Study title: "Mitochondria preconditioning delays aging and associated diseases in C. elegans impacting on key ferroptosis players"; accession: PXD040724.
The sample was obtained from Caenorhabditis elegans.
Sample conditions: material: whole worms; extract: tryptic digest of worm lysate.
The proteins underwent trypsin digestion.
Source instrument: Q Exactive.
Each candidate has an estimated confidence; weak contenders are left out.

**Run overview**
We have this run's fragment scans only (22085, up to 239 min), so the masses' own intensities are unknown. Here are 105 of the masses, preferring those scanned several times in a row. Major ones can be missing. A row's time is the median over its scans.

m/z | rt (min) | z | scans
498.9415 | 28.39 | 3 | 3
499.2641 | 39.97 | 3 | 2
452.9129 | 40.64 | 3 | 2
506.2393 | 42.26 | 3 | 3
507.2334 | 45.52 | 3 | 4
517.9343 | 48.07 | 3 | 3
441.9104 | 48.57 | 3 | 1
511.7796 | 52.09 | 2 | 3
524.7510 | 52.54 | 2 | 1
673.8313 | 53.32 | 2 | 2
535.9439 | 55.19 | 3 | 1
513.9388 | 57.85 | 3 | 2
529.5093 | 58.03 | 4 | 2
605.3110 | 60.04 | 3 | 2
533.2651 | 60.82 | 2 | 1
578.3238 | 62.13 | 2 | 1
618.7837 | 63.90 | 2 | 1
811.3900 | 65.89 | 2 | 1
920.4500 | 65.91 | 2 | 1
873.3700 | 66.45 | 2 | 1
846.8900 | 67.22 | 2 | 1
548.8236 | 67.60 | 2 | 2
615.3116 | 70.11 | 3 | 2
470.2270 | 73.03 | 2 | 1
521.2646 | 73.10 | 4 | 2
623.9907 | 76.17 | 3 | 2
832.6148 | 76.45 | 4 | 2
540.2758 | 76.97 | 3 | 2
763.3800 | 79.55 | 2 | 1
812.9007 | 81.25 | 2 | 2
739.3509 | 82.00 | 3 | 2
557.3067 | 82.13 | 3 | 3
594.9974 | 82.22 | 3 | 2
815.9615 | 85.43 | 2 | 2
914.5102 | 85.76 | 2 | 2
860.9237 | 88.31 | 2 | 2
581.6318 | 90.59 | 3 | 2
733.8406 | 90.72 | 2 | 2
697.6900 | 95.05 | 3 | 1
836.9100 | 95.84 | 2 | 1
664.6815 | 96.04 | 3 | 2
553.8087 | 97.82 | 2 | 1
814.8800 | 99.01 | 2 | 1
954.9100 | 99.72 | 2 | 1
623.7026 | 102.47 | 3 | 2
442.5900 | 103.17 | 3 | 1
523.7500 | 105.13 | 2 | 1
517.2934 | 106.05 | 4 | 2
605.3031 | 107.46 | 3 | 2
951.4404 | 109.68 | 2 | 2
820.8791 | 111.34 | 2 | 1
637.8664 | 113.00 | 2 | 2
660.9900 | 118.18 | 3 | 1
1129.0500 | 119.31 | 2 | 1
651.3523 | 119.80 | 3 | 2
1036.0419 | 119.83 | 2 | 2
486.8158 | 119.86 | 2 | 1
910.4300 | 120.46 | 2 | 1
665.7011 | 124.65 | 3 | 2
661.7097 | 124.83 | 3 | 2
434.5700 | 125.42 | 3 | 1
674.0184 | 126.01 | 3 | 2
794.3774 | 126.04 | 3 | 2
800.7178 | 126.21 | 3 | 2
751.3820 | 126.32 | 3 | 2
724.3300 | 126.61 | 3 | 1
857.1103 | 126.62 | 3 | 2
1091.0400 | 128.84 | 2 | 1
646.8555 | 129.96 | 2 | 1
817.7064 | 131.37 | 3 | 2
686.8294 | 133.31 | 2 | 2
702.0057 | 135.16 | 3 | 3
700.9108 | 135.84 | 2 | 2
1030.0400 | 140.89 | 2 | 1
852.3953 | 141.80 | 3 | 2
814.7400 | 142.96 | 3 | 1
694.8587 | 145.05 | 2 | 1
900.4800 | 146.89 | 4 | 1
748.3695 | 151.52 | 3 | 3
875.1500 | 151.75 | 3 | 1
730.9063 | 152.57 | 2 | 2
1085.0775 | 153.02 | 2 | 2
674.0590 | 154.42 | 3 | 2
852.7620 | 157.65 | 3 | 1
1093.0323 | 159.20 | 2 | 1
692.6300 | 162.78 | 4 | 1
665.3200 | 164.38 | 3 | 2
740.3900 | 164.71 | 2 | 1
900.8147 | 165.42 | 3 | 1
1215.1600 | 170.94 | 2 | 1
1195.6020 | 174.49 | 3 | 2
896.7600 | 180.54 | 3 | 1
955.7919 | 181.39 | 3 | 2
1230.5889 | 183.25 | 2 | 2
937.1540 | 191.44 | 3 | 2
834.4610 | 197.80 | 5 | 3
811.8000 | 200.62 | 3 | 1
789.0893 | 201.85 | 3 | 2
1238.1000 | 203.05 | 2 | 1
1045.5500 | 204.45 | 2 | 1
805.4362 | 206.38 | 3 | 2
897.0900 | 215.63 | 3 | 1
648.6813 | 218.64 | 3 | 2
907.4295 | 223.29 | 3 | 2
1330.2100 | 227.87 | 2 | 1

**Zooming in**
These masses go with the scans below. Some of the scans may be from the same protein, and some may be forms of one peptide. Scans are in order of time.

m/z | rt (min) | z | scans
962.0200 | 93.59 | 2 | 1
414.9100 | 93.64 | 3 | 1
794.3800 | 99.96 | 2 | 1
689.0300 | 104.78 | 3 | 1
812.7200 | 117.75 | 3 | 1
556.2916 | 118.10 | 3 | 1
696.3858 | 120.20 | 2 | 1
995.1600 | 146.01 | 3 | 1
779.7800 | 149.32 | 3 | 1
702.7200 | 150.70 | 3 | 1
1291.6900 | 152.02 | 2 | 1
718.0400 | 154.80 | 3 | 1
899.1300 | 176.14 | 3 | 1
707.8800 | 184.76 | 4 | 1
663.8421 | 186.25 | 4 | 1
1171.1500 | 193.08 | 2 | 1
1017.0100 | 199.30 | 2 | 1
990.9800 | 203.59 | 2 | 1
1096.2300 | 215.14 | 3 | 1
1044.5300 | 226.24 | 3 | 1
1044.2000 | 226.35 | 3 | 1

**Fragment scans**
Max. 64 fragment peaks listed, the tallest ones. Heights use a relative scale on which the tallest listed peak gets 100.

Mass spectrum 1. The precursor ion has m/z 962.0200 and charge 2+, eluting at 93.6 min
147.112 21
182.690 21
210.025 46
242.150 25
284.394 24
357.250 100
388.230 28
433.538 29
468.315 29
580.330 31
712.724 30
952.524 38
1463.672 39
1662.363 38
Identified fragments: 147.112 (y1), 357.250 (y3), 468.315 (y4-NH3), 952.524 (y8)
Assignment: LLAIEPMSDC(cam)HIGKPLK at M+1
Conf.: 0.50
Other candidates: other (0.50)

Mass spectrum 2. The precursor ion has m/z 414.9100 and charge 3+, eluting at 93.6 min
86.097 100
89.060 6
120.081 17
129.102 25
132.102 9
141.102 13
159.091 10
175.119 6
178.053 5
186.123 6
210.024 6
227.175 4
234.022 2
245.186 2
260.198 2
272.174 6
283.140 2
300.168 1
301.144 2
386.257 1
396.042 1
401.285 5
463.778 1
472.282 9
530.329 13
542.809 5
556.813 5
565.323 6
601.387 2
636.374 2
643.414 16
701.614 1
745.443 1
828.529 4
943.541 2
Identified fragments: 86.097 (immonium L/I), 159.091 (immonium W), 175.119 (y1), 186.123 (internal GK), 227.175 (internal IL), 272.174 (a2), 300.168 (b2), 386.257 (y6 2+), 401.285 (y3), 472.282 (y8 2+), 530.329 (y4), 556.813 (y9-NH3 2+), 565.323 (y9 2+), 643.414 (y5), 828.529 (y7)
Assignment: IWDGKIEILR
Conf.: 0.99

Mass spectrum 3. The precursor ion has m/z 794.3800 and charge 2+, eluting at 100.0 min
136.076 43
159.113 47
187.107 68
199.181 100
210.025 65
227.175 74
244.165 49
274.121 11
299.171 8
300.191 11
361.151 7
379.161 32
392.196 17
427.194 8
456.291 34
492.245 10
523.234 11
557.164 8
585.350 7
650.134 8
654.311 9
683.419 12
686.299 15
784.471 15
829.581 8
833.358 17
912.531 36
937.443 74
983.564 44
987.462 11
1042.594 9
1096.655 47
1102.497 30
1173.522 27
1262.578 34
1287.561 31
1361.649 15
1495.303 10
Identified fragments: 136.076 (immonium Y), 159.113 (a2), 187.107 (b2), 299.171 (internal INA), 300.191 (b3), 392.196 (y4), 523.234 (y5), 686.299 (y6), 987.462 (y9), 1102.497 (y10), 1173.522 (y11), 1287.561 (y12)
Assignment: SVINADSTLYMGGMK at M+1
Conf.: 0.98

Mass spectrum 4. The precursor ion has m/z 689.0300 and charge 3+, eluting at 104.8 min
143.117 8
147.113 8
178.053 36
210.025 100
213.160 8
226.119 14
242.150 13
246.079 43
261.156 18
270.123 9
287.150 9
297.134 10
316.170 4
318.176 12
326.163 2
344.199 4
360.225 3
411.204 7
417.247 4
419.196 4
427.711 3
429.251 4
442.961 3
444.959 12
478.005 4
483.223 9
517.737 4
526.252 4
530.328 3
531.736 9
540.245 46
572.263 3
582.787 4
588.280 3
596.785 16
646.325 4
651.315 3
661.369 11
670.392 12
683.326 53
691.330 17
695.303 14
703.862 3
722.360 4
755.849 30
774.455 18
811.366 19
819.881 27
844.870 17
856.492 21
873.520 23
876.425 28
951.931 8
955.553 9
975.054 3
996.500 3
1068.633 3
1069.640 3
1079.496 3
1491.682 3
Identified fragments: 147.113 (y1), 261.156 (y2), 318.176 (y3), 326.163 (b5 2+), 344.199 (internal VIM), 417.247 (y4), 419.196 (b7 2+), 483.223 (b8 2+), 530.328 (y5), 531.736 (b9-NH3 2+), 540.245 (b9 2+), 588.280 (b10-NH3 2+), 596.785 (b10 2+), 646.325 (b11 2+), 651.315 (b5), 661.369 (y6), 722.360 (b6), 774.455 (y7), 856.492 (y8-NH3), 873.520 (y8), 1079.496 (b9)
Assignment: ELRDHADQNIVIMLVGNK
Conf.: 0.99

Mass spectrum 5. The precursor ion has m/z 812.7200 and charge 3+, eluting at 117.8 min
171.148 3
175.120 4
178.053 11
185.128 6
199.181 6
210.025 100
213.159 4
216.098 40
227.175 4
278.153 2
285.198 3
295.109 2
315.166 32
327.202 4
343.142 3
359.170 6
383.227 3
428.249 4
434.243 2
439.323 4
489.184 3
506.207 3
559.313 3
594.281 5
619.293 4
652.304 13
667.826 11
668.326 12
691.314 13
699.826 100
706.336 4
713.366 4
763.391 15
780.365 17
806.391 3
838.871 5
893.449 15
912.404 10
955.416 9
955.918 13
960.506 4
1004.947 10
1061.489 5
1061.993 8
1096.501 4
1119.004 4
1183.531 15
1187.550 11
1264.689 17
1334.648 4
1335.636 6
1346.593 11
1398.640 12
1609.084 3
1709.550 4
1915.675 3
Identified fragments: 216.098 (b2), 315.166 (b3), 327.202 (internal NVL), 428.249 (b4), 763.391 (y6), 955.416 (y17 2+), 955.918 (y17 2+ 13C), 1004.947 (y18 2+), 1061.489 (y19 2+), 1061.993 (y19 2+ 13C), 1096.501 (y9), 1183.531 (y10), 1346.593 (y11)
Assignment: TNVLVSFGSNAYSSDMPDEFKK
Conf.: 0.90
Probable second peptide in the scan: IIPNFM(ox)IQGGDFTR/2 at m/z 812.91, with 175.120 (y1), 227.175 (b2), 652.304 (y6), 780.365 (y7), 893.449 (y8), 1187.550 (y10), 1398.640 (y12)

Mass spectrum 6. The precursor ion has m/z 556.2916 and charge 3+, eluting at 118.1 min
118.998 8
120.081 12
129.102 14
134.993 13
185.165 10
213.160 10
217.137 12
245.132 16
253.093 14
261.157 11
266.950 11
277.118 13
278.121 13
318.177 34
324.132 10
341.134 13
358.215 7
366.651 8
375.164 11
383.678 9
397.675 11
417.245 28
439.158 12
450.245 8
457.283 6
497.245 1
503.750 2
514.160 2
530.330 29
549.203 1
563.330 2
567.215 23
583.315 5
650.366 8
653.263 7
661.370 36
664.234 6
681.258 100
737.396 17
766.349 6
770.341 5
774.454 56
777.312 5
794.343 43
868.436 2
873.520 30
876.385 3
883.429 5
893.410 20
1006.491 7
Relative to scan 4, the neutral mass is about 398.22 Da lighter. Recurring here: that scan's y2, y3, y4, y5, y6, y7 and y8. Moved by the same mass, divided by the ion's charge: scan 4's b5 to 253.093 (b2 here), b9 2+ to 341.134 (b6 2+ here), b10 2+ to 397.675 (b7 2+ here).
Identified fragments: 129.102 (y1-H2O), 185.165 (internal IV-CO), 213.160 (internal IV), 217.137 (internal IM-CO), 245.132 (internal IM), 253.093 (b2), 261.157 (y2), 318.177 (y3), 324.132 (b3), 341.134 (b6 2+), 358.215 (internal IML), 397.675 (b7 2+), 417.245 (y4), 439.158 (b4), 457.283 (internal IVIM), 503.750 (b9 2+), 530.330 (y5), 549.203 (b5-H2O), 567.215 (b5), 653.263 (a6), 661.370 (y6), 664.234 (b6-NH3), 681.258 (b6), 766.349 (a7), 774.454 (y7), 777.312 (b7-NH3), 794.343 (b7), 873.520 (y8), 876.385 (b8-NH3), 893.410 (b8), 1006.491 (b9)
Assignment: DHADQNIVIMLVGNK
Conf.: 0.99

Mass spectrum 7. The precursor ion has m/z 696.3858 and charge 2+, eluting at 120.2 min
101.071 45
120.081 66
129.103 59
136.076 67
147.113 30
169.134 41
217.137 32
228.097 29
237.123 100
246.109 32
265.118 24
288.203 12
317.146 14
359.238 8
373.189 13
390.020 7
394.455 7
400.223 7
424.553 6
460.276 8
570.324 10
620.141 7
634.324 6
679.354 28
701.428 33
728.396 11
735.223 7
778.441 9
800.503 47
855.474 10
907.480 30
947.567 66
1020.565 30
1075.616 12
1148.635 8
Identified fragments: 101.071 (immonium Q), 120.081 (immonium F), 228.097 (b3-H2O), 246.109 (b3), 288.203 (y2), 317.146 (b4), 359.238 (y3), 701.428 (y6), 800.503 (y7), 947.567 (y8), 1075.616 (y9)
Assignment: SSAAQFVTQLALR
Conf.: 0.99
Probable second peptide in the scan: LMQIEYALNAVK/2 at m/z 696.88, with 147.113 (y1), 373.189 (b3), 778.441 (y7), 1020.565 (y9), 1148.635 (y10)

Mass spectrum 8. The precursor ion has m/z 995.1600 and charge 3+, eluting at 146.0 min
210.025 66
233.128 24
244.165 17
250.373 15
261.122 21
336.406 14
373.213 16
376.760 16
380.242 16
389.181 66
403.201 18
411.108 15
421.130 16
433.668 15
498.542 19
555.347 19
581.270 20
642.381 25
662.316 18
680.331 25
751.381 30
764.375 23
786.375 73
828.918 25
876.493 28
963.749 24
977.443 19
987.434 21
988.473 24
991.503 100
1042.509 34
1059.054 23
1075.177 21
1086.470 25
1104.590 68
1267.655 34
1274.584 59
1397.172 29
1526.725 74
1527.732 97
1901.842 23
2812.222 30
Identified fragments: 244.165 (y2), 555.347 (y5), 581.270 (b5), 642.381 (y6), 662.316 (b6-H2O), 680.331 (b6), 751.381 (b7), 876.493 (y8), 991.503 (y9), 1104.590 (y10), 1267.655 (y11)
Assignment: EHLSNVAFNFINSNQYIDYASPTLPK at M+1
Conf.: 0.55
Other candidates: EHLSNVAFNFIN(deam)SNQYIDYASPTLPK (0.10); EHLSNVAFNFINSN(deam)QYIDYASPTLPK (0.10); EHLSNVAFN(deam)FINSNQYIDYASPTLPK (0.10); other (0.15)
The 1 Da shift has two readings: isotope or deamidation.

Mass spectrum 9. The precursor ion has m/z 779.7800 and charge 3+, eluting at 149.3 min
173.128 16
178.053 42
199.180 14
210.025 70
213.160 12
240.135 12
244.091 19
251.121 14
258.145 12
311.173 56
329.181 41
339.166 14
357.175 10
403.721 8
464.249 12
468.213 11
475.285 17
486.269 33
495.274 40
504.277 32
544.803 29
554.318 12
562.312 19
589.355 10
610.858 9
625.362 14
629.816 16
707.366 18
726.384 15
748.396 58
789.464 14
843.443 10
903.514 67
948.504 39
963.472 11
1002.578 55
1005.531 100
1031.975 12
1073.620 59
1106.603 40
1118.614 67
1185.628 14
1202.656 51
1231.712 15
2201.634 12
Identified fragments: 173.128 (a2), 213.160 (internal VI), 258.145 (y2-NH3), 311.173 (b3-H2O), 329.181 (b3), 464.249 (internal PAPPT), 475.285 (y4), 495.274 (b10-H2O 2+), 504.277 (b10 2+), 544.803 (b11-H2O 2+), 562.312 (y5), 625.362 (b6), 748.396 (y6), 948.504 (y8), 1005.531 (y9), 1106.603 (b11), 1118.614 (y10), 1231.712 (y11)
Assignment: SLQKPAPPTSVIIGSLWSSLQK
Conf.: 0.90
Probable second peptide in the scan: EGGIEAVNSILDTIK/2 at m/z 779.92, with 244.091 (b3), 357.175 (b4), 589.355 (y5), 789.464 (y7), 903.514 (y8), 1002.578 (y9), 1073.620 (y10), 1202.656 (y11)

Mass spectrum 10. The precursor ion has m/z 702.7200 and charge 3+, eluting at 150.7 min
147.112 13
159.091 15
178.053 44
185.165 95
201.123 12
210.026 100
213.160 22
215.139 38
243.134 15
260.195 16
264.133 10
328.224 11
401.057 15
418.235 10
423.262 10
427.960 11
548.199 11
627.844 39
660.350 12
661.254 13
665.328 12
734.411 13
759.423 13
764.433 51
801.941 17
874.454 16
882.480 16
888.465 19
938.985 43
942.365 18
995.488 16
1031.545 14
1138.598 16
Identified fragments: 147.112 (y1), 159.091 (immonium W), 185.165 (a2), 213.160 (b2), 215.139 (internal LT), 260.195 (y2), 328.224 (internal LTL), 423.262 (y3), 764.433 (y6), 801.941 (y13 2+), 874.454 (y14-H2O 2+), 938.985 (y15-NH3 2+), 1138.598 (y9)
Assignment: VIQYLTLHTSWPLMYIK
Conf.: 0.90

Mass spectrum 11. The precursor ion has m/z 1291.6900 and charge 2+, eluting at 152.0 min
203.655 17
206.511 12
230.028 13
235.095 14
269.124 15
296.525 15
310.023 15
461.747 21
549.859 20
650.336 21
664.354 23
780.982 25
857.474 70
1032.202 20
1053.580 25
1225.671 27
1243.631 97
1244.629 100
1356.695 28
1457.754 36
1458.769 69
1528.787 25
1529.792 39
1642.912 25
Identified fragments: no assignments
Assignment: unidentified

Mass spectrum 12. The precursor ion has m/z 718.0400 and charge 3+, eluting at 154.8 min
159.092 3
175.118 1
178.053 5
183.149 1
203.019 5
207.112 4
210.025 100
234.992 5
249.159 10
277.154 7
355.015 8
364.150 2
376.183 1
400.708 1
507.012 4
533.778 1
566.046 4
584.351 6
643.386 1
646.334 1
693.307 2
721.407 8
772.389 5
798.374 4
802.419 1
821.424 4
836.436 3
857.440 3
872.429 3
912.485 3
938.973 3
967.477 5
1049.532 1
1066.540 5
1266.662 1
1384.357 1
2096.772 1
Identified fragments: 175.118 (y1), 249.159 (a2), 277.154 (b2), 364.150 (internal FES), 533.778 (y9 2+), 584.351 (y5), 721.407 (y6), 821.424 (y14 2+), 836.436 (y7), 967.477 (y8), 1066.540 (y9), 1266.662 (y11)
Assignment: YLYAVFESIVMDHPAQLR
Conf.: 0.90

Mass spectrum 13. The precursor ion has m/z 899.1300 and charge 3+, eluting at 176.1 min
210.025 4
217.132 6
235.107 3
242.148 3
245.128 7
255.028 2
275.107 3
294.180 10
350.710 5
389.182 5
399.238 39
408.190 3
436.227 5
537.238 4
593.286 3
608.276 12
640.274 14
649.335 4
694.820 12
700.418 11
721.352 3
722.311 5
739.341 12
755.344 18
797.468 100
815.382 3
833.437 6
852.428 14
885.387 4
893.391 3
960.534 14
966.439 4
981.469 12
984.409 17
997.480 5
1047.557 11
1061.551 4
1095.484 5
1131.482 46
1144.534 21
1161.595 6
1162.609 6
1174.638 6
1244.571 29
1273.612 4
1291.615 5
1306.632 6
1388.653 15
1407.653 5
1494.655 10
Identified fragments: 350.710 (y6 2+), 399.238 (y7 2+), 700.418 (y6), 797.468 (y7), 833.437 (b7), 960.534 (y8), 1047.557 (y9), 1061.551 (b9), 1161.595 (y10), 1174.638 (b10), 1273.612 (y11-NH3)
Assignment: GKYEELIDLLTEENSYPPAMILR at M+1
Conf.: 0.70
Other candidates: GKYEELIDLLTEEN(deam)SYPPAMILR (0.20)
The 1 Da shift has two readings: isotope or deamidation.

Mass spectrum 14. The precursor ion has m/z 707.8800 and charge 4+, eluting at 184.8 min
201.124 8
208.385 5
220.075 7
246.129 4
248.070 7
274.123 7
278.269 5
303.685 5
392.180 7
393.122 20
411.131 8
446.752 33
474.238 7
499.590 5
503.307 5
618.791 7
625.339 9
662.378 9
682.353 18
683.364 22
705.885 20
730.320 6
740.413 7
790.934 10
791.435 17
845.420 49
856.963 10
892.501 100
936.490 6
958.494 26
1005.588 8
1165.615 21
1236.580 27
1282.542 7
Identified fragments: 201.124 (internal LS), 246.129 (internal LC(cam)-CO), 274.123 (internal LC(cam)), 392.180 (internal IYD), 446.752 (y8 2+), 474.238 (internal LSLC(cam)), 618.791 (b10 2+), 625.339 (y5), 682.353 (b6), 683.364 (y12 2+), 845.420 (b7), 892.501 (y8), 958.494 (b8), 1005.588 (y9), 1165.615 (y10), 1236.580 (b10)
Assignment: KPNDLNYIYDILSLC(cam)LPGLHELAR at M+1
Conf.: 0.90

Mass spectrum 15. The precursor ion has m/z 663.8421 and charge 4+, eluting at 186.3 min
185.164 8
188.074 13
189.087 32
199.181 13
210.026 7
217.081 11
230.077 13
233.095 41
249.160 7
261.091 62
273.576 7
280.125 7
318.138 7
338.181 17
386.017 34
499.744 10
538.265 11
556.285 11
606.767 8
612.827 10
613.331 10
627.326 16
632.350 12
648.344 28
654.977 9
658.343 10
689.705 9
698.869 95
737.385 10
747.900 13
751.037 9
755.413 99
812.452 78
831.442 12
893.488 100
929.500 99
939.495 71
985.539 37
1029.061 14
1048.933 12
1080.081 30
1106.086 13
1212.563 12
Identified fragments: 189.087 (internal ST), 230.077 (internal ND), 233.095 (a2), 261.091 (b2), 499.744 (y8 2+), 556.285 (y9 2+), 612.827 (y10 2+), 613.331 (y10 2+ 13C), 632.350 (y5), 648.344 (y11 2+), 698.869 (y12 2+), 755.413 (y13 2+), 893.488 (y15 2+), 985.539 (y17 2+), 1029.061 (y18 2+)
Assignment: MEFSTSLAYLLTALLHNDEATRR
Conf.: 0.99

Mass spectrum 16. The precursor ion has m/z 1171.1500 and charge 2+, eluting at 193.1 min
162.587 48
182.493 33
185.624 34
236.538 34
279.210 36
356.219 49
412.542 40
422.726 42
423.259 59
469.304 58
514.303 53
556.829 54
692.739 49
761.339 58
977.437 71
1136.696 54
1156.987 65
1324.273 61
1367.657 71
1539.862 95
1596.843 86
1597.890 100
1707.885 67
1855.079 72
Identified fragments: 356.219 (b3), 423.259 (y3), 469.304 (b4), 1539.862 (y14), 1596.843 (y15), 1707.885 (y16-NH3)
Assignment: LLELFQGPSAISSNFSLIYLK at M+1
Conf.: 0.90

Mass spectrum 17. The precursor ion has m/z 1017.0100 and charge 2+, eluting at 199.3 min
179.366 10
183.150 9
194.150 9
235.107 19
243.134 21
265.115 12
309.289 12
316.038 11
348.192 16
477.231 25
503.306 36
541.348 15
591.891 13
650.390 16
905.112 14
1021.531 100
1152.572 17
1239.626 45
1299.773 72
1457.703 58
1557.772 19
Identified fragments: 235.107 (b2), 243.134 (internal LE), 348.192 (b3), 477.231 (b4), 1021.531 (y8), 1152.572 (y9), 1239.626 (y10), 1457.703 (y12)
Assignment: SFLEVFASMPETTFIWK
Conf.: 0.90

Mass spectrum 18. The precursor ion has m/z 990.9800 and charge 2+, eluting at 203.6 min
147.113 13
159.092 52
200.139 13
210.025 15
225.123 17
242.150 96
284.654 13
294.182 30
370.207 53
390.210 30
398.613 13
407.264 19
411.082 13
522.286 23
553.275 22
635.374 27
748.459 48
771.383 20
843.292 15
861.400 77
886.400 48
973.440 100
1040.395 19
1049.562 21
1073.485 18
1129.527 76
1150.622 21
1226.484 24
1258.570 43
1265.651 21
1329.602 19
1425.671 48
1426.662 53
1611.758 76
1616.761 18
Identified fragments: 147.113 (y1), 159.092 (immonium W), 225.123 (b2-NH3), 242.150 (b2), 294.182 (y2), 370.207 (b3), 407.264 (y3), 522.286 (y4), 635.374 (y5), 748.459 (y6), 861.400 (y13-H2O 2+), 1049.562 (y8), 1150.622 (y9), 1265.651 (y10), 1425.671 (y11), 1426.662 (y11 13C), 1611.758 (y12)
Assignment: IQQWC(cam)DTWDILDLFK
Conf.: 0.99

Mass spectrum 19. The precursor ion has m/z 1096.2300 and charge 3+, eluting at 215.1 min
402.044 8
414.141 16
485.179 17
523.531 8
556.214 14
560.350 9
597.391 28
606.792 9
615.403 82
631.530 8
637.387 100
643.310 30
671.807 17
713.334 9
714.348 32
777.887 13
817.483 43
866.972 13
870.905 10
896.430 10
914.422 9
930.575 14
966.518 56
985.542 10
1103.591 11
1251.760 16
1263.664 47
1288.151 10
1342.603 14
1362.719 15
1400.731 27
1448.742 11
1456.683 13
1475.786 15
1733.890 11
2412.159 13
Identified fragments: 560.350 (y5), 713.334 (b7), 817.483 (y8), 866.972 (y17 2+), 930.575 (y9), 1263.664 (y12), 1342.603 (b12), 1362.719 (y13), 1448.742 (y27 2+)
Assignment: FGEGPPQQELQMIVGEALVDSMLGSLAVSKR
Conf.: 0.90

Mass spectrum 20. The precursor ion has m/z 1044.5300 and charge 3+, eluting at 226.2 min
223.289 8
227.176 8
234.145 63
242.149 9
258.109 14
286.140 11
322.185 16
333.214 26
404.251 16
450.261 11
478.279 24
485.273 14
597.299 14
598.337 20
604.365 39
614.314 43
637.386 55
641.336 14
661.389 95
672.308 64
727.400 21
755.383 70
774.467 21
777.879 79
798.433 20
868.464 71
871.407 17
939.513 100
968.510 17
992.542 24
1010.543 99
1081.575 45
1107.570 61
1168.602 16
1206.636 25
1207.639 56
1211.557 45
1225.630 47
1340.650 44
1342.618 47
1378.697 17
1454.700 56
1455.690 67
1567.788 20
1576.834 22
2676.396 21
Identified fragments: 234.145 (y2), 258.109 (internal GEA), 286.140 (internal VGE), 333.214 (y3), 404.251 (y4), 604.365 (y6), 661.389 (y7), 774.467 (y8), 992.542 (y10), 1107.570 (y11), 1206.636 (y12), 1207.639 (y12 13C), 1211.557 (b11), 1342.618 (b12), 1455.690 (b13), 1576.834 (y16)
Assignment: FGEGPPQQELQMIVGEALVDSMLGSLAVSK at M+1
Conf.: 0.85
Other candidates: other (0.15)

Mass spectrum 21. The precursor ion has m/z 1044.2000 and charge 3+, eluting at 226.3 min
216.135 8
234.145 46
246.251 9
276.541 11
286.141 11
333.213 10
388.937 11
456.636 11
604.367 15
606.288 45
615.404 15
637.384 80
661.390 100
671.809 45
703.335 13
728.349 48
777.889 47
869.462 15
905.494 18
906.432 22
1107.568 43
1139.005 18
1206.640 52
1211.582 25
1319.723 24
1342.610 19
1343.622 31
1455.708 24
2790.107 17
Against scan 19, this peptide measures about 156.09 Da lighter. Shared peaks include that scan's b12. Shifted by that mass: that scan's y8 to 661.390 (y7 here), y12 to 1107.568 (y11 here), y13 to 1206.640 (y12 here).
Identified fragments: 216.135 (y2-H2O), 234.145 (y2), 286.141 (internal VGE), 333.213 (y3), 604.367 (y6), 661.390 (y7), 1107.568 (y11), 1206.640 (y12), 1319.723 (y13), 1342.610 (b12), 1343.622 (b12 13C)
Assignment: FGEGPPQQELQMIVGEALVDSMLGSLAVSK
Conf.: 0.90

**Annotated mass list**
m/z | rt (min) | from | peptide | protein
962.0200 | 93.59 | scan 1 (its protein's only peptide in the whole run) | LLAIEPMSDC(cam)HIGKPLK at M+1 (uncertain) | tomm-70, if the peptide is right (rests on one peptide)
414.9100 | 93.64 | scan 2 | IWDGKIEILR | ecps-1
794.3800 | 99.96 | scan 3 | SVINADSTLYMGGMK at M+1 | ugt-16
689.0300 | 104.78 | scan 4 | ELRDHADQNIVIMLVGNK | rab-11.1
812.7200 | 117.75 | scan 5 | TNVLVSFGSNAYSSDMPDEFKK | ugt-16
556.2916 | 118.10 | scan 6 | DHADQNIVIMLVGNK | rab-11.1
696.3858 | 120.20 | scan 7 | SSAAQFVTQLALR | ecps-1
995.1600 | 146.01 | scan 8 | EHLSNVAFNFINSNQYIDYASPTLPK at M+1 (uncertain) | ugt-16
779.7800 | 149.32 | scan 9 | SLQKPAPPTSVIIGSLWSSLQK | ecps-1
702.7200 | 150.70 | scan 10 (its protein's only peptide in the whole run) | VIQYLTLHTSWPLMYIK | trxr-1 (rests on one peptide)
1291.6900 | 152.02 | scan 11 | unlabelled | -
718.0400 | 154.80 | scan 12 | YLYAVFESIVMDHPAQLR | ecps-1
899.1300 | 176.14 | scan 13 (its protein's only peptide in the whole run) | GKYEELIDLLTEENSYPPAMILR at M+1 (uncertain) | tomm-70 (rests on one peptide)
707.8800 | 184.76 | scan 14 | KPNDLNYIYDILSLC(cam)LPGLHELAR at M+1 | ecps-1
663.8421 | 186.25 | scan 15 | MEFSTSLAYLLTALLHNDEATRR | ecps-1
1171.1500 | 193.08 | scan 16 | LLELFQGPSAISSNFSLIYLK at M+1 | ecps-1
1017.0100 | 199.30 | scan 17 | SFLEVFASMPETTFIWK | ugt-16
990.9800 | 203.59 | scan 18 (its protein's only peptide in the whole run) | IQQWC(cam)DTWDILDLFK | tomm-70 (rests on one peptide)
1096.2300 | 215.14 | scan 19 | FGEGPPQQELQMIVGEALVDSMLGSLAVSKR | ecps-1
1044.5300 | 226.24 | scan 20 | FGEGPPQQELQMIVGEALVDSMLGSLAVSK at M+1 | ecps-1
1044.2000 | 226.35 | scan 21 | FGEGPPQQELQMIVGEALVDSMLGSLAVSK | ecps-1

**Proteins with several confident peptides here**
- Scans 2, 7, 9, 12, 14, 15, 16, 19, 20 and 21: 9 peptides of Proteasome component Ecm29 N-terminal domain-containing protein (ecps-1, Q18983). These scans cover residues 90-110, 135-158, 531-552, 583-600, 690-712, 851-881, 1352-1364 and 1561-1570 of its 1810 residues.
- Scans 3, 5, 8 and 17: 4 peptides of UDP-glucuronosyltransferase (ugt-16, G5EGK7). These scans cover residues 164-178, 243-268 and 300-338 of its 534 residues.
- Scans 4 and 6: 2 peptides of Ras-related protein rab-11.1 (rab-11.1, O01803). These scans cover residues 108-125 of its 211 residues.
- Scans 13 and 18: 2 peptides of Mitochondrial import receptor subunit tomm-70 (tomm-70, Q02335). These scans cover residues 193-207 and 235-257 of its 569 residues. Scan 1 may belong here too.